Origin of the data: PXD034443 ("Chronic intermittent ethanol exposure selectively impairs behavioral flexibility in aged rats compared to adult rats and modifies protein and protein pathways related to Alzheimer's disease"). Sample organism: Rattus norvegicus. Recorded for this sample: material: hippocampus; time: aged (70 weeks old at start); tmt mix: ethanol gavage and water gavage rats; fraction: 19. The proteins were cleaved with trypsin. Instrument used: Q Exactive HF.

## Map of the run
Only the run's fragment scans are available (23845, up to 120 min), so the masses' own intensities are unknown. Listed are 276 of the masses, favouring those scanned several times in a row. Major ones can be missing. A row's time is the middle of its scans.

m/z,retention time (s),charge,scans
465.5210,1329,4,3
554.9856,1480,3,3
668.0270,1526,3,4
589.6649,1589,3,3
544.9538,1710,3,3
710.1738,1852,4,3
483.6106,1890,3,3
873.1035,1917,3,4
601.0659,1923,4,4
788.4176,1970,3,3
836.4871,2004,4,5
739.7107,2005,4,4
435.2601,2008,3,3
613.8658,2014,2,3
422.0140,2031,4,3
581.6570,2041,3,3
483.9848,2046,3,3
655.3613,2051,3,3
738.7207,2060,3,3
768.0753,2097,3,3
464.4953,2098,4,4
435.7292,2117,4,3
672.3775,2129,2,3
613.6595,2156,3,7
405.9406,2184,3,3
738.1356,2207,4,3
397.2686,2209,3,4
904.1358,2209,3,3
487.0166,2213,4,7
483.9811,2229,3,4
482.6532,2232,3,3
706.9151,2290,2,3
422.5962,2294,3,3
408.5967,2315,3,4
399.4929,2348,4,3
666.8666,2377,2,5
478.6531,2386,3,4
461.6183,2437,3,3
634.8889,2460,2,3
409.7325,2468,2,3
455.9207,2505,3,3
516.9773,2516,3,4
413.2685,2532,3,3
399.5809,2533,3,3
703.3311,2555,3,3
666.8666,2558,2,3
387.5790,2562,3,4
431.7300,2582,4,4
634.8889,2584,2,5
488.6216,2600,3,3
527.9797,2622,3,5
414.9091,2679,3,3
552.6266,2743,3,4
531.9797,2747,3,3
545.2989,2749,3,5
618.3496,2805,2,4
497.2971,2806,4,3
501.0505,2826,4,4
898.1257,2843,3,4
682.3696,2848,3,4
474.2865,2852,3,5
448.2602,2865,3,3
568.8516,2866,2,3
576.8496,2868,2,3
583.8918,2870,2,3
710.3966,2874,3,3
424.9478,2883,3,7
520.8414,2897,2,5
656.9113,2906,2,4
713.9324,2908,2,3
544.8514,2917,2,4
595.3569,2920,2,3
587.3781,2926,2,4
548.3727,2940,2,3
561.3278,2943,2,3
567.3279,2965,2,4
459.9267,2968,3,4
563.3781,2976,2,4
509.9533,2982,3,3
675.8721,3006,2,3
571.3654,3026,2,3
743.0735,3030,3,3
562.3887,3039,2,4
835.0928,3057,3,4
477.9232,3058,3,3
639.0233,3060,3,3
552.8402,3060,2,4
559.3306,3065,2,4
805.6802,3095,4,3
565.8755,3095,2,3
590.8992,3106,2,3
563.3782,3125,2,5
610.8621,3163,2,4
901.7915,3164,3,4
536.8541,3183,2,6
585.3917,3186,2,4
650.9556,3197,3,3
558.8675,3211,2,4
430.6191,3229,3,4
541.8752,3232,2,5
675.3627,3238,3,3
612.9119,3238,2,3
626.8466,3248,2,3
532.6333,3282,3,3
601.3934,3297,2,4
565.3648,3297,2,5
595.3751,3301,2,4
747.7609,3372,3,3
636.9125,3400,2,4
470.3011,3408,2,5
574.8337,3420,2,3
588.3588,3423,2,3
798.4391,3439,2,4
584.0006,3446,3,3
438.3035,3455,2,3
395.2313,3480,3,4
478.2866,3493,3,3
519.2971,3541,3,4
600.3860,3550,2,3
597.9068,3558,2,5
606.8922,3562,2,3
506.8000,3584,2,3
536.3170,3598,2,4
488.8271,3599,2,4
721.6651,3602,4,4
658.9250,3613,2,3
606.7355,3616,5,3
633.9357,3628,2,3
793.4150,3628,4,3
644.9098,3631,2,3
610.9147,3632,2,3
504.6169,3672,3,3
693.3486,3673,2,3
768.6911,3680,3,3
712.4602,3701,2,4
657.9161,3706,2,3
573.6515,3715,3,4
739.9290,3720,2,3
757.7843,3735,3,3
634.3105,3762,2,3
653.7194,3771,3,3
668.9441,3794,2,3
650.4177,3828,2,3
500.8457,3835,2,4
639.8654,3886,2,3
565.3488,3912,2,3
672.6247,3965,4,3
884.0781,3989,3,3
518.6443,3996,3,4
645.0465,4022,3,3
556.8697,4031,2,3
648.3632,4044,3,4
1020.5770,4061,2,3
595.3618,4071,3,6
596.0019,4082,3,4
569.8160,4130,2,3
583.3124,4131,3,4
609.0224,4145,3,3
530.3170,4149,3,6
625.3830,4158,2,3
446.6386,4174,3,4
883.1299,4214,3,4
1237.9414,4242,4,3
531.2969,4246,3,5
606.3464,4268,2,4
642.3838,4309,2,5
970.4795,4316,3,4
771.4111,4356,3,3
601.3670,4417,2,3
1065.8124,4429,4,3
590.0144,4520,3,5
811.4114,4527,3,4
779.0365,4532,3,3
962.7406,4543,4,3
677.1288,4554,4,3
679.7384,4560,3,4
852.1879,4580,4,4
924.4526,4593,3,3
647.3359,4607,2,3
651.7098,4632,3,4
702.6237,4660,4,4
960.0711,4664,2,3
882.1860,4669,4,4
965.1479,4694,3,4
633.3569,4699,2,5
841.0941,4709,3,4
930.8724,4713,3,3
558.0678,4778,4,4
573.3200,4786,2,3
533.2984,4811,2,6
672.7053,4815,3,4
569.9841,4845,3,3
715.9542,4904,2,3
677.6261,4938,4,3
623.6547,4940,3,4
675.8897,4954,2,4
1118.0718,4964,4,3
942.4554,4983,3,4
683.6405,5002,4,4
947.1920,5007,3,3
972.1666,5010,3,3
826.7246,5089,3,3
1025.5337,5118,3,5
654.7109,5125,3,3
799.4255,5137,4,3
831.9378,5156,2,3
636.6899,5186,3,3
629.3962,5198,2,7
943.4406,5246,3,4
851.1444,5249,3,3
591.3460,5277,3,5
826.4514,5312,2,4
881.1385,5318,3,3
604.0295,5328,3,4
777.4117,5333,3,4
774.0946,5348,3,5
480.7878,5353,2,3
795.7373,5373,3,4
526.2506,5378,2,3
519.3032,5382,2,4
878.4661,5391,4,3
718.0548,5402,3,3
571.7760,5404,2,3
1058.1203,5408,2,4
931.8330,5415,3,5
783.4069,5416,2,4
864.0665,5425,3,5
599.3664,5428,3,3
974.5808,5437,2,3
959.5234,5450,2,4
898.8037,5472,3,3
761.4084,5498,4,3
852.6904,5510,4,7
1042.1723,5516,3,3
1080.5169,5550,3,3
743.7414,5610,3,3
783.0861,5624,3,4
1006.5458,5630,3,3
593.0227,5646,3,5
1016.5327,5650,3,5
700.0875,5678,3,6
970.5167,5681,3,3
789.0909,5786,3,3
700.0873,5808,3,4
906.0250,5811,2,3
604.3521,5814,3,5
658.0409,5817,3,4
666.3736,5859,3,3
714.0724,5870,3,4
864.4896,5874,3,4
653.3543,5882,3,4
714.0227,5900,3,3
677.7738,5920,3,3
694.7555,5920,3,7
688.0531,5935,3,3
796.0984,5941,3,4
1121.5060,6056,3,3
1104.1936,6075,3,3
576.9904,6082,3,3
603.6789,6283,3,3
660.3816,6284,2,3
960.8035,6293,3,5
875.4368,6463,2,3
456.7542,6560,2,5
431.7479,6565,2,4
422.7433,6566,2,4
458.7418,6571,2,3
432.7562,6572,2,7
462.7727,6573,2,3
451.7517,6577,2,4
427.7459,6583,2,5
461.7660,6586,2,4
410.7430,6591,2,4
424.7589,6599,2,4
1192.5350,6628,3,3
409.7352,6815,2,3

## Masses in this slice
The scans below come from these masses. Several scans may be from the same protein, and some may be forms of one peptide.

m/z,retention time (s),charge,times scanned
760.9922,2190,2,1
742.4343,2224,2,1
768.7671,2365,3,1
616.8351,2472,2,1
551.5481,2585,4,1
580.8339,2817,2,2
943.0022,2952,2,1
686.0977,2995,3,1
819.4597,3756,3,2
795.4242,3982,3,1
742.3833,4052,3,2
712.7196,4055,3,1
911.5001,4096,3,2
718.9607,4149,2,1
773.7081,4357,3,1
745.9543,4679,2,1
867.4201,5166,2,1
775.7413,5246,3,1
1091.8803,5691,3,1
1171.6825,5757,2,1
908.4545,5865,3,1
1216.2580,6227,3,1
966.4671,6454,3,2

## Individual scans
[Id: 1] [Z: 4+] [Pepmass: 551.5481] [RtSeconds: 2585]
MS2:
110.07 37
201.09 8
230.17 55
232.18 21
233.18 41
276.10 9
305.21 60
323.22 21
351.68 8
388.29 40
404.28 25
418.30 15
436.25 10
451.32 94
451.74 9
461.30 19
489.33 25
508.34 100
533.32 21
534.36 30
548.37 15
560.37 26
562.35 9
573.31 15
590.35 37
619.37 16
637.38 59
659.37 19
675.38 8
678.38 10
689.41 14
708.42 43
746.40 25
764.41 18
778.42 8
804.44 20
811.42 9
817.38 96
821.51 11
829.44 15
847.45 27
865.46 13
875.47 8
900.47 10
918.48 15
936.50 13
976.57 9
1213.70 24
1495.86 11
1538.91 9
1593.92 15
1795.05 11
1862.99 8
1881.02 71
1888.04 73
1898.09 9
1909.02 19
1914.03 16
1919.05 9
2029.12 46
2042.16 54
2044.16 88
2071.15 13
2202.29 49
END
Match: [+304.2071]-VEGSSTASSGSQLAEGK[+304.2071]
ID confidence: 99%
From: Family with sequence similarity 120 member A (Fam120a, D4AB03)
Labelled peaks: 305.21 = intact tag, 404.28 = b1+, 451.32 = y1+, 508.34 = y2+, 533.32 = b2+, 562.35 = a3+, 590.35 = b3+, 619.37 = y3-H2O+, 637.38 = y3+, 659.37 = b4-H2O+, 708.42 = y4+, 746.40 = b5-H2O+, 764.41 = b5+, 821.51 = y5+, 847.45 = b6-H2O+, 865.46 = b6+, 918.48 = b7-H2O+, 936.50 = b7+

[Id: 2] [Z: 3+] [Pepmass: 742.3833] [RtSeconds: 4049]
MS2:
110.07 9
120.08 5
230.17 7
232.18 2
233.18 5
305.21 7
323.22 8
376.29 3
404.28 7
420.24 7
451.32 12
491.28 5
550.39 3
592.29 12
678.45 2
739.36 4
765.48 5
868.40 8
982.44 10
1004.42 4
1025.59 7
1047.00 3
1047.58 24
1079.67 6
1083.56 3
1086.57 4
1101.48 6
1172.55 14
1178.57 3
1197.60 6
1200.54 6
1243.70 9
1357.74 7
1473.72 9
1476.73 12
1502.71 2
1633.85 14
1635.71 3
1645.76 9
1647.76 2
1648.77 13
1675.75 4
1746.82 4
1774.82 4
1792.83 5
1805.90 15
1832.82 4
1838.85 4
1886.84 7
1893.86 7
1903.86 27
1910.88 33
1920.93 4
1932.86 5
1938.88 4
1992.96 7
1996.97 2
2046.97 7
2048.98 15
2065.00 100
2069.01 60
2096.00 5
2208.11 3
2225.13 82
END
Match: unknown

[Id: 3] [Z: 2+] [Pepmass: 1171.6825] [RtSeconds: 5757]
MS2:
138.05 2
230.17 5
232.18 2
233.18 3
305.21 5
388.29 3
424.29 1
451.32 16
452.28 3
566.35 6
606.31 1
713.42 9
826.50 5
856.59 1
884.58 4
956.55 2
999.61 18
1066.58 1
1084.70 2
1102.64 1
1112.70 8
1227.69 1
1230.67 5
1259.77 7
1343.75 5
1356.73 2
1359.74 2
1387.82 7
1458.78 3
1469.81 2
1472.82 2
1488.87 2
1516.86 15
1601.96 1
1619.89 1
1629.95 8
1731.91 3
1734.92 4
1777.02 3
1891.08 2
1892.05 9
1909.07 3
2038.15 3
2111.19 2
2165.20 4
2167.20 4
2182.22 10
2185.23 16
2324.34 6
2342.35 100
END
Match: [+304.2071]-FK[+304.2071]DIFQEIFDK[+304.2071]
ID confidence: 99%
From: Isocitrate dehydrogenase [NADP], mitochondrial (Idh2, P56574)
Labelled peaks: 305.21 = intact tag, 424.29 = a1+, 451.32 = y1+, 452.28 = b1+, 566.35 = y2+, 713.42 = y3+, 826.50 = y4+, 856.59 = a2+, 884.58 = b2+, 999.61 = b3+, 1066.58 = y6-NH3+, 1084.70 = a4+, 1112.70 = b4+, 1230.67 = y7+, 1259.77 = b5+, 1343.75 = y8+, 1387.82 = b6+, 1458.78 = y9+, 1488.87 = a7+, 1516.86 = b7+, 1601.96 = a8+, 1629.95 = b8+, 1777.02 = b9+, 1891.08 = y10+, 1892.05 = b10+, 2342.35 = parent+

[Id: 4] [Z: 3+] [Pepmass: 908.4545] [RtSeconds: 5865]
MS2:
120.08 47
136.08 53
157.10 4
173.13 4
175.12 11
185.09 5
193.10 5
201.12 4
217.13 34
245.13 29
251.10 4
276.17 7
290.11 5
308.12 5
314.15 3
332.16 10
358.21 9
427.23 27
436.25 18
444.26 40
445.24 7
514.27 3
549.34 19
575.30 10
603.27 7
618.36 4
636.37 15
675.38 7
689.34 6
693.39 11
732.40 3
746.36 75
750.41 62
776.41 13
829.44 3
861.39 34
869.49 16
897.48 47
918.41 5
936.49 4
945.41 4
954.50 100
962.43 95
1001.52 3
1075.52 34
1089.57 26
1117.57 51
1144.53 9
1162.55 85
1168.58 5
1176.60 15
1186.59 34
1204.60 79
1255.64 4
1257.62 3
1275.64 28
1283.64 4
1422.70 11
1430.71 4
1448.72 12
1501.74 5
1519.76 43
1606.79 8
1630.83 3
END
Match: [+304.2071]-MLSGGFGYSPFLSITDGNMPATR
ID confidence: 99%
From: Myeloid leukemia factor 2 (Mlf2, A0ABK0LWT5)
Labelled peaks: 120.08 = immonium F, 136.08 = immonium Y, 157.10 = int(SP-CO), 173.13 = int(LS-CO), 175.12 = y1+, 185.09 = int(SP), 201.12 = int(LS), 217.13 = int(PF-CO), 245.13 = int(PF), 251.10 = int(YS), 276.17 = y2+, 290.11 = int(GYS-H2O), 308.12 = int(GYS), 314.15 = int(SPF-H2O), 332.16 = int(SPF), 358.21 = int(PFL), 427.23 = y4-NH3+, 436.25 = b1+, 444.26 = y4+, 445.24 = int(SPFL), 549.34 = b2+, 575.30 = y5+, 618.36 = b3-H2O+, 636.37 = b3+, 675.38 = b4-H2O+, 689.34 = y6+, 693.39 = b4+, 732.40 = b5-H2O+, 746.36 = y7+, 750.41 = b5+, 861.39 = y8+, 869.49 = a6+, 897.48 = b6+, 936.49 = b7-H2O+, 945.41 = y9-NH3+, 954.50 = b7+, 962.43 = y9+, 1075.52 = y10+, 1089.57 = a8+, 1117.57 = b8+, 1162.55 = y11+, 1176.60 = a9+, 1186.59 = b9-H2O+, 1204.60 = b9+, 1257.62 = y12-H2O+, 1275.64 = y12+, 1283.64 = b10-H2O+, 1422.70 = y13+, 1430.71 = b11-H2O+, 1448.72 = b11+, 1501.74 = y14-H2O+, 1519.76 = y14+, 1606.79 = y15+, 1630.83 = b13-H2O+

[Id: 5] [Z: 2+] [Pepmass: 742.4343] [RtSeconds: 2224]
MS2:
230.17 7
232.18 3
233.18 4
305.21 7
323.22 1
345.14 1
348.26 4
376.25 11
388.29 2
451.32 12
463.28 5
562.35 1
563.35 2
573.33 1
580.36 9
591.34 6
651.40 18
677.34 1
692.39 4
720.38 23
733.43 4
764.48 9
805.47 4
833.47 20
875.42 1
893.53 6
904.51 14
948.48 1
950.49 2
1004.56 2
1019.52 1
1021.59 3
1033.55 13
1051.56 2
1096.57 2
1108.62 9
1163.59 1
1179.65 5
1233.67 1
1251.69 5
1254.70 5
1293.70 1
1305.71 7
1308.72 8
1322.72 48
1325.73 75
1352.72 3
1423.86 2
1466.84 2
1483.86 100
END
Match: [+304.2071]-ASQEIAEK[+304.2071]
ID confidence: 50%
Competing matches: [+304.2071]-ASQELAEK[+304.2071] - 50%
The I/L forms fit the peaks equally well.
From: Heterogeneous nuclear ribonucleoprotein F (Hnrnpf, Q794E4) (or a close relative)
Labelled peaks for the leading candidate: 305.21 = intact tag, 345.14 = int(SQE), 348.26 = a1+, 376.25 = b1+, 451.32 = y1+, 463.28 = b2+, 562.35 = y2-H2O+, 563.35 = a3+, 573.33 = b3-H2O+, 580.36 = y2+, 591.34 = b3+, 651.40 = y3+, 692.39 = a4+, 720.38 = b4+, 733.43 = parent-H2O++, 764.48 = y4+, 805.47 = a5+, 833.47 = b5+, 893.53 = y5+, 904.51 = b6+, 1004.56 = y6-NH3+, 1021.59 = y6+, 1033.55 = b7+, 1108.62 = y7+, 1483.86 = parent+

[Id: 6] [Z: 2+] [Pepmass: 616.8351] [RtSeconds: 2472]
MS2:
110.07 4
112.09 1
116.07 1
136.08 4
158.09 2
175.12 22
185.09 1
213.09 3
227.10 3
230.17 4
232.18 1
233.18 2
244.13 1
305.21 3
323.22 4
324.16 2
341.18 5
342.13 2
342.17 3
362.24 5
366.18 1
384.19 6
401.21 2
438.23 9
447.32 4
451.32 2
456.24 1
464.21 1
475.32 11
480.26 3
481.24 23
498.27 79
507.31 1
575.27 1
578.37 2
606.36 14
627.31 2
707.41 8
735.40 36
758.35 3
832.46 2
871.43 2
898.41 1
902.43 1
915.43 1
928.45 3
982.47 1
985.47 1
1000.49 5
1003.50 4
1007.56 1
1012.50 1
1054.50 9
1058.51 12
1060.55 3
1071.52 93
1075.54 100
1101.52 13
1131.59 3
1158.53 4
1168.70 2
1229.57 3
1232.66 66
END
Match: [+304.2071]-GIMEPPER
ID confidence: 99%
From: CRACD like (Cracdl, A0A8I6AQQ3)
Labelled peaks: 112.09 = immonium R-NH3, 158.09 = y1-NH3+, 175.12 = y1+, 305.21 = intact tag, 324.16 = int(EPP), 362.24 = b1+, 384.19 = y3-NH3+, 401.21 = y3+, 447.32 = a2+, 475.32 = b2+, 480.26 = y4-H2O+, 481.24 = y4-NH3+, 498.27 = y4+, 578.37 = a3+, 606.36 = b3+, 627.31 = y5+, 707.41 = a4+, 735.40 = b4+, 758.35 = y6+, 832.46 = b5+, 871.43 = y7+, 1232.66 = parent+

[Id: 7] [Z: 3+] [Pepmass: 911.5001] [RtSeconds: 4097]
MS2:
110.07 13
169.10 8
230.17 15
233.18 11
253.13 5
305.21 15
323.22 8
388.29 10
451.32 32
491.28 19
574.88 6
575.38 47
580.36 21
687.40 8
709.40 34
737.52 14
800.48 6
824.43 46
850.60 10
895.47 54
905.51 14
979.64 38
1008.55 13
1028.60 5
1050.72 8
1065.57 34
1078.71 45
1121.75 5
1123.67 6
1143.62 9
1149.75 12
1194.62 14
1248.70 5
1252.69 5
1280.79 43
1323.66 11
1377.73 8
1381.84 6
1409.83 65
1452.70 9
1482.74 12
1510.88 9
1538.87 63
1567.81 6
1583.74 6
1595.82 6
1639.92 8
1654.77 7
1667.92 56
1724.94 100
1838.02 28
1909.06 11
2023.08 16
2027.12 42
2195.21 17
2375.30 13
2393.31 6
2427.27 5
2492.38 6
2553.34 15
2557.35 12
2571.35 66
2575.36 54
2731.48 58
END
Match: [+304.2071]-K[+304.2071]LEVAMEEEGLADEEK[+304.2071]
ID confidence: 99%
From: non-specific serine/threonine protein kinase (Stk38l, A0ABK0LVI7)
Labelled peaks: 305.21 = intact tag, 451.32 = y1+, 575.38 = b5++, 580.36 = y2+, 709.40 = y3+, 737.52 = b1+, 824.43 = y4+, 850.60 = b2+, 895.47 = y5+, 979.64 = b3+, 1008.55 = y6+, 1050.72 = a4+, 1065.57 = y7+, 1078.71 = b4+, 1121.75 = a5+, 1149.75 = b5+, 1194.62 = y8+, 1280.79 = b6+, 1323.66 = y9+, 1381.84 = a7+, 1409.83 = b7+, 1452.70 = y10+, 1510.88 = a8+, 1538.87 = b8+, 1583.74 = y11+, 1639.92 = a9+, 1654.77 = y12+, 1667.92 = b9+, 1724.94 = b10+, 1838.02 = b11+, 1909.06 = b12+

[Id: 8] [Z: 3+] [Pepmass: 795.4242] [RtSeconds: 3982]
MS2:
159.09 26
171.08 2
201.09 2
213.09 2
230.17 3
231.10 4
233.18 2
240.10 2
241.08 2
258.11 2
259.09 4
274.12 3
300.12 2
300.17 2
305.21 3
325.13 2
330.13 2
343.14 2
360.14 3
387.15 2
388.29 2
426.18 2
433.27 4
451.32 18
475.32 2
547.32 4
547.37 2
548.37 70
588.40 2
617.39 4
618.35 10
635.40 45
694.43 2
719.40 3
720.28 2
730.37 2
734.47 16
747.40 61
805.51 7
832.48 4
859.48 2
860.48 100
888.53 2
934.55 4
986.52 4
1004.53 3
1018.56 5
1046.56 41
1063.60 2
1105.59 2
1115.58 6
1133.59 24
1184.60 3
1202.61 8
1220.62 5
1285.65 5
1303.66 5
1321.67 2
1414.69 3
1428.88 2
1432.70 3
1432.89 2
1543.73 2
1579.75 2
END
Match: [+304.2071]-QNAEIWSSTEEAVSPK[+304.2071]
ID confidence: 99%
From: Sorbin and SH3 domain-containing protein 2 (Sorbs2, O35413)
Labelled peaks: 159.09 = immonium W, 201.09 = int(AE), 213.09 = int(TE-H2O), 231.10 = int(TE), 241.08 = int(EE-H2O), 259.09 = int(EE), 274.12 = int(WS), 300.17 = int(IW), 305.21 = intact tag, 330.13 = int(EEA), 360.14 = int(TEE), 433.27 = b1+, 451.32 = y1+, 547.32 = b2+, 548.37 = y2+, 617.39 = y3-H2O+, 618.35 = b3+, 635.40 = y3+, 719.40 = a4+, 730.37 = b4-NH3+, 734.47 = y4+, 747.40 = b4+, 805.51 = y5+, 832.48 = a5+, 860.48 = b5+, 934.55 = y6+, 1018.56 = a6+, 1046.56 = b6+, 1063.60 = y7+, 1105.59 = a7+, 1115.58 = b7-H2O+, 1133.59 = b7+, 1202.61 = b8-H2O+, 1220.62 = b8+, 1303.66 = b9-H2O+, 1321.67 = b9+, 1432.70 = b10-H2O+, 1579.75 = b11+

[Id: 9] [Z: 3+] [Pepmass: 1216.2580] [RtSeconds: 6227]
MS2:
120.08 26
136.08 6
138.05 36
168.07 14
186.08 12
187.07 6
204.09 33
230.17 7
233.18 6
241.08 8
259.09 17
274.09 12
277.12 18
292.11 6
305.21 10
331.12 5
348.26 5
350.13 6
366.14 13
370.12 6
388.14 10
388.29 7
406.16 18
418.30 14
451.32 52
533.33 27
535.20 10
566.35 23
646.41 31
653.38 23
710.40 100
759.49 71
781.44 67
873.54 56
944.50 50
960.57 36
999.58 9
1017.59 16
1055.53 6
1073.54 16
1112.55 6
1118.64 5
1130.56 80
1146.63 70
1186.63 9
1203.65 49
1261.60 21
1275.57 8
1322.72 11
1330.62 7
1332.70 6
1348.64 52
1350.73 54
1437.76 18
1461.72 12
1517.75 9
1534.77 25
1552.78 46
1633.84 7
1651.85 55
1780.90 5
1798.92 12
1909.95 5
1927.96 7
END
Match: [+304.2071]-LDLLNSGEGFSDVFEEEISMGEYAGSDK[+304.2071]
ID confidence: 99%
From: DENN domain containing 1A (Dennd1a, A0ABK0LPF5)
Labelled peaks: 120.08 = immonium F, 136.08 = immonium Y, 187.07 = int(GE), 241.08 = int(EE-H2O), 259.09 = int(EE), 277.12 = int(FE), 305.21 = intact tag, 331.12 = int(SGEG), 350.13 = int(FSD), 370.12 = int(EEE-H2O), 388.14 = int(EEE), 406.16 = int(FEE), 418.30 = b1+, 451.32 = y1+, 533.33 = b2+, 535.20 = int(FEEE), 566.35 = y2+, 646.41 = b3+, 653.38 = y3+, 710.40 = y4+, 759.49 = b4+, 781.44 = y5+, 873.54 = b5+, 944.50 = y6+, 960.57 = b6+, 999.58 = b7-H2O+, 1017.59 = b7+, 1055.53 = y7-H2O+, 1073.54 = y7+, 1112.55 = y8-H2O+, 1118.64 = a8+, 1130.56 = y8+, 1146.63 = b8+, 1186.63 = b9-NH3+, 1203.65 = b9+, 1261.60 = y9+, 1322.72 = a10+, 1330.62 = y10-H2O+, 1332.70 = b10-H2O+, 1348.64 = y10+, 1350.73 = b10+, 1437.76 = b11+, 1461.72 = y11+, 1534.77 = b12-H2O+, 1552.78 = b12+, 1633.84 = b13-H2O+, 1651.85 = b13+, 1780.90 = b14-H2O+, 1798.92 = b14+, 1909.95 = b15-H2O+, 1927.96 = b15+

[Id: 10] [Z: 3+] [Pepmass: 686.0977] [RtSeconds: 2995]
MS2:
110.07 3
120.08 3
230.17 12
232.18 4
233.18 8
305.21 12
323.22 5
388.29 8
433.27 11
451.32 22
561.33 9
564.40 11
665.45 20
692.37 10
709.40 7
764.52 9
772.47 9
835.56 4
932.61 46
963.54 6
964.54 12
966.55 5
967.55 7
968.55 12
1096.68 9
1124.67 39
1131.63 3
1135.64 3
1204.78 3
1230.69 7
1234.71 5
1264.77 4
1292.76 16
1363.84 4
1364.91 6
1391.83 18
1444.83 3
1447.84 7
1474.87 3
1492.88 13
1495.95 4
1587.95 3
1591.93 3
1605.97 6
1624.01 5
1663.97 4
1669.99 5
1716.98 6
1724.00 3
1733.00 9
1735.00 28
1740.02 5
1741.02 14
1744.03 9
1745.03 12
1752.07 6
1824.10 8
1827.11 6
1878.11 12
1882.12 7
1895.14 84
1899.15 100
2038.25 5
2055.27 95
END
Match: [+304.2071]-QQMK[+304.2071]PAVTIK[+304.2071]
ID confidence: 99%
From: COMM domain containing 2 (Predicted), isoform CRA_c (Commd2, A6JVG7)
Labelled peaks: 305.21 = intact tag, 433.27 = b1+, 451.32 = y1+, 561.33 = b2+, 564.40 = y2+, 665.45 = y3+, 692.37 = b3+, 764.52 = y4+, 835.56 = y5+, 932.61 = y6+, 1096.68 = a4+, 1124.67 = b4+, 1264.77 = a6+, 1292.76 = b6+, 1363.84 = a7+, 1364.91 = y7+, 1391.83 = b7+, 1474.87 = b8-H2O+, 1492.88 = b8+, 1495.95 = y8+, 1587.95 = b9-H2O+, 1605.97 = b9+, 1624.01 = y9+

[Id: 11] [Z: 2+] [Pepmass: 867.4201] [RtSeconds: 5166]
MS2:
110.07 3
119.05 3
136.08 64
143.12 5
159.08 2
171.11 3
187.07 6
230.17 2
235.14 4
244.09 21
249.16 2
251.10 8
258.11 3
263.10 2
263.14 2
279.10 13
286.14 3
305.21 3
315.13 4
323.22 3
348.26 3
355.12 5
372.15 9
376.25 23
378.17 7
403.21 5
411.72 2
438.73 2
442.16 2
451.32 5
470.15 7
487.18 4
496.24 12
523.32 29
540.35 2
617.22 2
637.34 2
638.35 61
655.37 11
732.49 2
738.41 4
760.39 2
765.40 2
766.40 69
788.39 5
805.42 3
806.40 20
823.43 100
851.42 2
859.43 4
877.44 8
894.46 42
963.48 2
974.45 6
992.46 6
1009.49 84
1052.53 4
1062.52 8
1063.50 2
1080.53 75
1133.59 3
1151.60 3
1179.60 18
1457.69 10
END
Match: unidentified

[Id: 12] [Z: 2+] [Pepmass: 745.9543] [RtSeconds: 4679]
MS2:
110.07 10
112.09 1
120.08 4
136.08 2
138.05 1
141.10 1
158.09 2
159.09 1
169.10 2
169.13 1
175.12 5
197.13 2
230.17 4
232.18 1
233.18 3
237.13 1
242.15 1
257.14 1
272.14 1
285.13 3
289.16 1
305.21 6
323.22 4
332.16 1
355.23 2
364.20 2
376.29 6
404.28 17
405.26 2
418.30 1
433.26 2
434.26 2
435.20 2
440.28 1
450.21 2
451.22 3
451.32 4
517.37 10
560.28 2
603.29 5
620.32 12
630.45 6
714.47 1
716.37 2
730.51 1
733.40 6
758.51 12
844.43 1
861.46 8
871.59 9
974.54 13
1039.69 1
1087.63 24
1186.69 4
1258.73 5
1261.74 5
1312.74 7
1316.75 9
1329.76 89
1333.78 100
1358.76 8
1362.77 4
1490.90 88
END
Match: [+304.2071]-VIIQLPAYGGR
ID confidence: 99%
From: Thrombospondin type-1 domain-containing protein 7A (Thsd7a, F1MA97)
Labelled peaks: 112.09 = immonium R-NH3, 136.08 = immonium Y, 158.09 = y1-NH3+, 175.12 = y1+, 272.14 = y3-NH3+, 289.16 = y3+, 305.21 = intact tag, 332.16 = int(PAY), 355.23 = int(IIQ), 376.29 = a1+, 404.28 = b1+, 435.20 = y4-NH3+, 517.37 = b2+, 603.29 = y6-NH3+, 620.32 = y6+, 630.45 = b3+, 716.37 = y7-NH3+, 730.51 = a4+, 733.40 = y7+, 758.51 = b4+, 844.43 = y8-NH3+, 861.46 = y8+, 871.59 = b5+, 974.54 = y9+, 1039.69 = b7+, 1087.63 = y10+, 1490.90 = parent+

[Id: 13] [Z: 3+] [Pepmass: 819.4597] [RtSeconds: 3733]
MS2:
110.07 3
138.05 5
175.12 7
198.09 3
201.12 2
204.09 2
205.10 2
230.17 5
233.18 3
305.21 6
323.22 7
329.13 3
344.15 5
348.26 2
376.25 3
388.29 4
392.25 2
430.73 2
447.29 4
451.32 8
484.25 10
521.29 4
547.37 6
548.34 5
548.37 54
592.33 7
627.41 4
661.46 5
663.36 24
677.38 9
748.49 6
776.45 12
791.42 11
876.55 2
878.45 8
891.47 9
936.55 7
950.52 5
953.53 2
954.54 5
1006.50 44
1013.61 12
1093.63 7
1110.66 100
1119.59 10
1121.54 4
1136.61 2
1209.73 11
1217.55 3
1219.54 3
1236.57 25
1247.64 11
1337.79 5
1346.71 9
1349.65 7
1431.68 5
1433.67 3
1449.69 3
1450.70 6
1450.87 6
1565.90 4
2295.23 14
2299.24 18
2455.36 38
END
Match: [+304.2071]-SEAALDDLQVPPK[+304.2071]PPDR
ID confidence: 99%
From: CRACD like (Cracdl, A0A8I6AQQ3)
Labelled peaks: 175.12 = y1+, 305.21 = intact tag, 344.15 = int(LDD), 392.25 = b1+, 484.25 = y4+, 521.29 = b2+, 592.33 = b3+, 627.41 = int(PPK[+304.2071]), 663.36 = b4+, 776.45 = b5+, 891.47 = b6+, 936.55 = int(PPK[+304.2071]PPD), 1006.50 = b7+, 1013.61 = y6+, 1093.63 = y7-NH3+, 1110.66 = y7+, 1119.59 = b8+, 1209.73 = y8+, 1247.64 = b9+, 1337.79 = y9+, 1346.71 = b10+, 1450.87 = y10+, 1565.90 = y11+

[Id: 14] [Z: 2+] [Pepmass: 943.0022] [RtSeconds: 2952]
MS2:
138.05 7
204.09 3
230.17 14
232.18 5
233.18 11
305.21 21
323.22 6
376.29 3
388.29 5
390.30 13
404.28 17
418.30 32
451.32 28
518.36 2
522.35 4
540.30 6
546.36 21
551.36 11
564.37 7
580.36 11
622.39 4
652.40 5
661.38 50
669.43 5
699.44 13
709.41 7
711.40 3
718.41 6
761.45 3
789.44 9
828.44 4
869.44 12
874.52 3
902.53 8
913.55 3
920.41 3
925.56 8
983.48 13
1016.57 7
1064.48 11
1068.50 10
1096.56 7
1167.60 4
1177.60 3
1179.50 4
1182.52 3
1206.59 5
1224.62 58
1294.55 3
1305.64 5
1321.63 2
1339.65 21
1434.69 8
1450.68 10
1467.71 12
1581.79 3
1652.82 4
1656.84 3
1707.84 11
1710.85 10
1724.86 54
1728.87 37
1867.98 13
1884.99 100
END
Match: unknown

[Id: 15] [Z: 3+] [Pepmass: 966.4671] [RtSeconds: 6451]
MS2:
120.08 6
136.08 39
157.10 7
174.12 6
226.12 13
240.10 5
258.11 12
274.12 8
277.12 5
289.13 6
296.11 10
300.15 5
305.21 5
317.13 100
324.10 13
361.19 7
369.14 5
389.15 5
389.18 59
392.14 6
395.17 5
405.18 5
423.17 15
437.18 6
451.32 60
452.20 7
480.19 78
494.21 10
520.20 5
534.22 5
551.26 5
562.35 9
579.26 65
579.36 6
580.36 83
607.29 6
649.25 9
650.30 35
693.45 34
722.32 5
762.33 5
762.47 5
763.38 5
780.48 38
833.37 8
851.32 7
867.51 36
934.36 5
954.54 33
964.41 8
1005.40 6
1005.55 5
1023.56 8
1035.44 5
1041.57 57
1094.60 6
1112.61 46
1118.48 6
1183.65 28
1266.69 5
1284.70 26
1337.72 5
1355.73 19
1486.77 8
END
Match: none found

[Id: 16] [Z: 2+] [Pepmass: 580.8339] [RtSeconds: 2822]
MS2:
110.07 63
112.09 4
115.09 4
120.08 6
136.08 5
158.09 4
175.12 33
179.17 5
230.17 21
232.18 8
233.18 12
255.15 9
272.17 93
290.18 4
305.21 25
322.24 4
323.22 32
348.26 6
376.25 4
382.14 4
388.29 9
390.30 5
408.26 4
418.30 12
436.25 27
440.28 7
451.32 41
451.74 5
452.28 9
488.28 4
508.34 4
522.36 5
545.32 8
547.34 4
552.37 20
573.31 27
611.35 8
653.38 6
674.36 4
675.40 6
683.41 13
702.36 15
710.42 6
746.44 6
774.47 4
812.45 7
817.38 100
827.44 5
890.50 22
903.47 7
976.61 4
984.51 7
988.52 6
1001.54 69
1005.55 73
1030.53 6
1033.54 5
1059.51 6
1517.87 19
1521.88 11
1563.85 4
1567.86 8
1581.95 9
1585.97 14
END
Match: [+304.2071]-IENLDPR
ID confidence: 95%
From: Family with sequence similarity 120 member A (Fam120a, D4AB03)
Labelled peaks: 112.09 = immonium R-NH3, 158.09 = y1-NH3+, 175.12 = y1+, 255.15 = y2-NH3+, 272.17 = y2+, 305.21 = intact tag, 390.30 = a1+, 418.30 = b1+, 547.34 = b2+, 774.47 = b4+

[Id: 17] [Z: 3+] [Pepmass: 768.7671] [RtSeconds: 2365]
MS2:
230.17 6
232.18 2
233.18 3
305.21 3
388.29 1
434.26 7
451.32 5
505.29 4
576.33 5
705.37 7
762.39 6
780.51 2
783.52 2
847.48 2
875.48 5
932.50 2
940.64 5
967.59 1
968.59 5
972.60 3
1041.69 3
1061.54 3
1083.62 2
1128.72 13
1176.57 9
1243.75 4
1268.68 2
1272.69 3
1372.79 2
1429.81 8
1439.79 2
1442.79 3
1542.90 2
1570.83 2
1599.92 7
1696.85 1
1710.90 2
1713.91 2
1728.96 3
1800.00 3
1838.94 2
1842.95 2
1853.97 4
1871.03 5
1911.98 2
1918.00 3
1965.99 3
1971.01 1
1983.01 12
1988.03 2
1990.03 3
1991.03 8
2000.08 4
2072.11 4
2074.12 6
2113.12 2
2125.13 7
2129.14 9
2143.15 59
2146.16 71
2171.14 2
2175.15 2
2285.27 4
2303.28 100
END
Match: [+304.2071]-EAAEGLGEDSTGK[+304.2071]K[+304.2071]
ID confidence: 99%
From: CRACD like (Cracdl, A0A8I6AQQ3)
Labelled peaks: 305.21 = intact tag, 434.26 = b1+, 451.32 = y1+, 505.29 = b2+, 576.33 = b3+, 705.37 = b4+, 762.39 = b5+, 847.48 = a6+, 875.48 = b6+, 932.50 = b7+, 940.64 = y3+, 1041.69 = y4+, 1061.54 = b8+, 1128.72 = y5+, 1176.57 = b9+, 1243.75 = y6+, 1372.79 = y7+, 1429.81 = y8+, 1542.90 = y9+, 1599.92 = y10+, 1728.96 = y11+, 1800.00 = y12+, 1853.97 = b13+, 1871.03 = y13+

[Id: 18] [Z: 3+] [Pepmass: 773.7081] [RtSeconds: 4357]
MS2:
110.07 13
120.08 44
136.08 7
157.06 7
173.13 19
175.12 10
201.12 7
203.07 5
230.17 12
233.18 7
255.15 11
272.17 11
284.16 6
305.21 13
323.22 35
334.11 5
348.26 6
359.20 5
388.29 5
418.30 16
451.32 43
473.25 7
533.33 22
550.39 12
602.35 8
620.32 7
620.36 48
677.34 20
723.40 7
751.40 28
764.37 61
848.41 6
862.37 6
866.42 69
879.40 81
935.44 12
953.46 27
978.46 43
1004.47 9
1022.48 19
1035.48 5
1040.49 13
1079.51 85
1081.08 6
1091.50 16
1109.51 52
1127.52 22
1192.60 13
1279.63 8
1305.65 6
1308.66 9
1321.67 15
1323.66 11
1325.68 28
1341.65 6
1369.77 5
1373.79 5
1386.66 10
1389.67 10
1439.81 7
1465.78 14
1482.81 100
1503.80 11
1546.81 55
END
Match: [+304.2071]-LDSMDSSSITVDSGFNSPR
ID confidence: 99%
From: Storkhead box 2 (Stox2, A0A8I5ZTK2)
Labelled peaks: 120.08 = immonium F, 173.13 = int(SI-CO), 175.12 = y1+, 201.12 = int(SI), 203.07 = int(DS), 255.15 = y2-NH3+, 272.17 = y2+, 305.21 = intact tag, 334.11 = int(DSM), 359.20 = y3+, 418.30 = b1+, 473.25 = y4+, 533.33 = b2+, 602.35 = b3-H2O+, 620.32 = y5+, 620.36 = b3+, 677.34 = y6+, 723.40 = a4+, 751.40 = b4+, 764.37 = y7+, 848.41 = b5-H2O+, 862.37 = y8-NH3+, 866.42 = b5+, 879.40 = y8+, 935.44 = b6-H2O+, 953.46 = b6+, 978.46 = y9+, 1022.48 = b7-H2O+, 1040.49 = b7+, 1079.51 = y10+, 1109.51 = b8-H2O+, 1127.52 = b8+, 1192.60 = y11+, 1279.63 = y12+, 1341.65 = b10+

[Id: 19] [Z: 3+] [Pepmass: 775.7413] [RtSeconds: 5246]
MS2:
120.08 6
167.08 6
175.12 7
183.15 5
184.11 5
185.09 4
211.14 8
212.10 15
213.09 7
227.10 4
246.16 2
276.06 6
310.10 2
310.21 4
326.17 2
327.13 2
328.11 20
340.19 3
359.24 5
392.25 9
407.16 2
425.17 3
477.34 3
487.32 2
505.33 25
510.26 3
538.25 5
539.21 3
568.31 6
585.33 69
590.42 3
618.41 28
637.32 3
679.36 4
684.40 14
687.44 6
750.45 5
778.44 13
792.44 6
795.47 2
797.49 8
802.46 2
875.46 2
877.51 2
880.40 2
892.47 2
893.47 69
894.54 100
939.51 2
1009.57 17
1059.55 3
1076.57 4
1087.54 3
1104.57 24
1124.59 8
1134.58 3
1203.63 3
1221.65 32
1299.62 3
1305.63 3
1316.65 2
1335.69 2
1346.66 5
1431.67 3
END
Match: [+304.2071]-SLLC[+57.0215]DPNPDDPLVPEIAR
ID confidence: 99%
From: Ubiquitin-conjugating enzyme E2 D2 (Ube2d2, P62839) (or a close relative)
Labelled peaks: 175.12 = y1+, 183.15 = int(PL-CO), 184.11 = int(PN-CO), 185.09 = int(DP-CO), 211.14 = int(PL), 212.10 = int(PN), 213.09 = int(DP), 227.10 = int(PE), 246.16 = y2+, 276.06 = int(C[+57.0215]D), 310.21 = int(PLV), 326.17 = int(DPL), 327.13 = int(DPN), 328.11 = int(PDD), 340.19 = int(PEI), 359.24 = y3+, 392.25 = b1+, 425.17 = int(PDDP), 477.34 = a2+, 487.32 = b2-H2O+, 505.33 = b2+, 538.25 = int(PDDPL), 539.21 = int(PNPDD), 568.31 = y5-NH3+, 585.33 = y5+, 590.42 = a3+, 618.41 = b3+, 637.32 = int(PDDPLV), 684.40 = y6+, 750.45 = a4+, 778.44 = b4+, 797.49 = y7+, 875.46 = b5-H2O+, 877.51 = y8-NH3+, 893.47 = b5+, 894.54 = y8+, 1009.57 = y9+, 1076.57 = a7+, 1087.54 = b7-NH3+, 1104.57 = b7+, 1124.59 = y10+, 1203.63 = y11-H2O+, 1221.65 = y11+, 1299.62 = b9-NH3+, 1316.65 = b9+, 1335.69 = y12+, 1431.67 = b10+

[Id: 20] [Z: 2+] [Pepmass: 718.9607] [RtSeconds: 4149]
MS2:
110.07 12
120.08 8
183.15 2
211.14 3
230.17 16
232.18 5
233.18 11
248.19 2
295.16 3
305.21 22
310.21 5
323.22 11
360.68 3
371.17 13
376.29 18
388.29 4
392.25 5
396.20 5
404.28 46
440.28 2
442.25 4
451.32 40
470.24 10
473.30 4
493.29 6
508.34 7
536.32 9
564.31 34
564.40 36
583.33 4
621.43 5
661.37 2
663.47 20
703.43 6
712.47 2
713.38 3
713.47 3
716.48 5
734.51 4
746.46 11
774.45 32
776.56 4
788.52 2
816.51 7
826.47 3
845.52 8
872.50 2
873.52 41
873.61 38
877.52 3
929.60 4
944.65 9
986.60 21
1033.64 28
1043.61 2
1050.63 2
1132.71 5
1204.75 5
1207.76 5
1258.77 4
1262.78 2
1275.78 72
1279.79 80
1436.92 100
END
Match: [+304.2071]-VC[+57.0215]PLVIK[+304.2071]
ID confidence: 99%
From: Protein MON2 homolog (Mon2, D3ZCG3)
Labelled peaks: 183.15 = int(PL-CO), 211.14 = int(PL), 305.21 = intact tag, 310.21 = int(PLV), 371.17 = int(C[+57.0215]PL), 376.29 = a1+, 404.28 = b1+, 451.32 = y1+, 470.24 = int(C[+57.0215]PLV), 536.32 = a2+, 564.31 = b2+, 564.40 = y2+, 661.37 = b3+, 663.47 = y3+, 746.46 = a4+, 774.45 = b4+, 776.56 = y4+, 845.52 = a5+, 873.52 = b5+, 873.61 = y5+, 986.60 = b6+, 1033.64 = y6+, 1436.92 = parent+

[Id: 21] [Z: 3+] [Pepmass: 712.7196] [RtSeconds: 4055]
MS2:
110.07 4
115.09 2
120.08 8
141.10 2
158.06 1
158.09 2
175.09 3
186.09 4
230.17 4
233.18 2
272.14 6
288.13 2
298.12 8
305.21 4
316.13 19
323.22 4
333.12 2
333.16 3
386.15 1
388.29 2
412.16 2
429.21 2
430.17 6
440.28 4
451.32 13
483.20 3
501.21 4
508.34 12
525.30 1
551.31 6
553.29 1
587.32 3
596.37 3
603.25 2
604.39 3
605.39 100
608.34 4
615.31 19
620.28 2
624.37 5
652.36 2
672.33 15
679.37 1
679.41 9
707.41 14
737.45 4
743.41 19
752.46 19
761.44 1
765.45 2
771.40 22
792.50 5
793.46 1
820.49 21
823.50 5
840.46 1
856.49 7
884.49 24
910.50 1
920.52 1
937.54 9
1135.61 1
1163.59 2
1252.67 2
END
Match: unassigned

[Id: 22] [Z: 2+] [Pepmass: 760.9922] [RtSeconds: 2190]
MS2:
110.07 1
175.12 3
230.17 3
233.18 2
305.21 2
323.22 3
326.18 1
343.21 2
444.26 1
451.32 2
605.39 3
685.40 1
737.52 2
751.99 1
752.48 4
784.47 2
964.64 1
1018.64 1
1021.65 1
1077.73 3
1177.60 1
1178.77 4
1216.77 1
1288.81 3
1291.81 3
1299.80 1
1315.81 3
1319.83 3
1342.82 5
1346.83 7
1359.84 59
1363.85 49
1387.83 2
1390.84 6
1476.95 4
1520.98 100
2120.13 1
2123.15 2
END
Match: [+304.2071]-K[+304.2071]VQLTPAR
ID confidence: 90%
From: Rho GTPase activating protein 23 (Arhgap23, F1M2D4)
Labelled peaks: 175.12 = y1+, 305.21 = intact tag, 326.18 = y3-NH3+, 343.21 = y3+, 444.26 = y4+, 685.40 = y6+, 737.52 = b1+, 751.99 = parent-H2O++, 752.48 = parent-NH3++, 784.47 = y7+, 964.64 = b3+, 1077.73 = b4+, 1178.77 = b5+, 1520.98 = parent+

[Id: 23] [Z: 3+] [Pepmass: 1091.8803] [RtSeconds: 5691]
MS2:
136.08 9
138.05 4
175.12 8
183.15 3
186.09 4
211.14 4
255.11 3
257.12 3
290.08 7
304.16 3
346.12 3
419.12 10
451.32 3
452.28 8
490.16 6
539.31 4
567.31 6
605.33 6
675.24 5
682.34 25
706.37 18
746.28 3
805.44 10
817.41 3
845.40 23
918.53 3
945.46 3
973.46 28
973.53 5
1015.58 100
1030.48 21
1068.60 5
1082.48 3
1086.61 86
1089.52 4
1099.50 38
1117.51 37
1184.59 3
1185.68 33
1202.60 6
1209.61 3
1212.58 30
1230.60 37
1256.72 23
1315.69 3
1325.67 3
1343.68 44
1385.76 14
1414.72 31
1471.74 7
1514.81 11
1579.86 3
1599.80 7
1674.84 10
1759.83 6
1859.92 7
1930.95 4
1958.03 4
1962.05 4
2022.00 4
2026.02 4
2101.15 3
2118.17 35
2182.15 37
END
Match: [+304.2071]-FDDYQGSLLAGQC[+57.0215]EEAVAPLVTSTIER
ID confidence: 99%
From: LanC-like protein 3 (Lancl3, D3ZG98)
Labelled peaks: 136.08 = immonium Y, 175.12 = y1+, 183.15 = int(PL-CO), 186.09 = int(QG), 211.14 = int(PL), 257.12 = int(AGQ), 290.08 = int(C[+57.0215]E), 304.16 = y2+, 346.12 = int(GQC[+57.0215]), 419.12 = int(C[+57.0215]EE), 452.28 = b1+, 490.16 = int(C[+57.0215]EEA), 539.31 = a2+, 567.31 = b2+, 605.33 = y5+, 682.34 = b3+, 706.37 = y6+, 805.44 = y7+, 817.41 = a4+, 845.40 = b4+, 918.53 = y8+, 945.46 = a5+, 973.46 = b5+, 1015.58 = y9+, 1030.48 = b6+, 1068.60 = y10-H2O+, 1086.61 = y10+, 1089.52 = a7+, 1099.50 = b7-H2O+, 1117.51 = b7+, 1185.68 = y11+, 1202.60 = a8+, 1212.58 = b8-H2O+, 1230.60 = b8+, 1256.72 = y12+, 1315.69 = a9+, 1325.67 = b9-H2O+, 1343.68 = b9+, 1385.76 = y13+, 1414.72 = b10+, 1471.74 = b11+, 1514.81 = y14+, 1599.80 = b12+, 1674.84 = y15+, 1759.83 = b13+, 1859.92 = y17+, 1930.95 = y18+, 2026.02 = y19-H2O+

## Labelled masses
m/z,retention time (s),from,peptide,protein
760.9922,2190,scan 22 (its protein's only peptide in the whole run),[+304.2071]-K[+304.2071]VQLTPAR,Arhgap23 (rests on one peptide)
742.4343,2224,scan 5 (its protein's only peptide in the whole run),[+304.2071]-ASQEIAEK[+304.2071] (I or L uncertain),Hnrnpf (or a close relative) (rests on one peptide)
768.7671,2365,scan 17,[+304.2071]-EAAEGLGEDSTGK[+304.2071]K[+304.2071],Cracdl
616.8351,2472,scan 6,[+304.2071]-GIMEPPER,Cracdl
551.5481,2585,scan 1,[+304.2071]-VEGSSTASSGSQLAEGK[+304.2071],Fam120a
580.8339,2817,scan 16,[+304.2071]-IENLDPR,Fam120a
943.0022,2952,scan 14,not assigned,-
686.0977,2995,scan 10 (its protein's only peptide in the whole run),[+304.2071]-QQMK[+304.2071]PAVTIK[+304.2071],Commd2 (rests on one peptide)
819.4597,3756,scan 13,[+304.2071]-SEAALDDLQVPPK[+304.2071]PPDR,Cracdl
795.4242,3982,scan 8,[+304.2071]-QNAEIWSSTEEAVSPK[+304.2071],Sorbs2
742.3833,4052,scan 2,not assigned,-
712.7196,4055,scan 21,not assigned,-
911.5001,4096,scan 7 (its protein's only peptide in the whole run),[+304.2071]-K[+304.2071]LEVAMEEEGLADEEK[+304.2071],Stk38l (rests on one peptide)
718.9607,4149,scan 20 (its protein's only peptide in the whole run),[+304.2071]-VC[+57.0215]PLVIK[+304.2071],Mon2 (rests on one peptide)
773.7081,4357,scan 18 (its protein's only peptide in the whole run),[+304.2071]-LDSMDSSSITVDSGFNSPR,Stox2 (rests on one peptide)
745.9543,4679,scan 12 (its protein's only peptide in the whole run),[+304.2071]-VIIQLPAYGGR,Thsd7a (rests on one peptide)
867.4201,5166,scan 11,not assigned,-
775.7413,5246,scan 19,[+304.2071]-SLLC[+57.0215]DPNPDDPLVPEIAR,Ube2d2 (or a close relative)
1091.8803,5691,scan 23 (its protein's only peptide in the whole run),[+304.2071]-FDDYQGSLLAGQC[+57.0215]EEAVAPLVTSTIER,Lancl3 (rests on one peptide)
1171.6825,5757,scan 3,[+304.2071]-FK[+304.2071]DIFQEIFDK[+304.2071],Idh2
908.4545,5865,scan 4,[+304.2071]-MLSGGFGYSPFLSITDGNMPATR,Mlf2
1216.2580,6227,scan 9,[+304.2071]-LDLLNSGEGFSDVFEEEISMGEYAGSDK[+304.2071],Dennd1a
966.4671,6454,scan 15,not assigned,-

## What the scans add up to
- Scans 1 and 16: 2 peptides of Family with sequence similarity 120 member A (Fam120a, D4AB03). These scans cover residues 501-517 and 757-763 of its 1116 residues.
- Scans 6, 13 and 17: 3 peptides of CRACD like (Cracdl, A0A8I6AQQ3). These scans cover residues 41-54, 629-636 and 812-828 of its 1160 residues.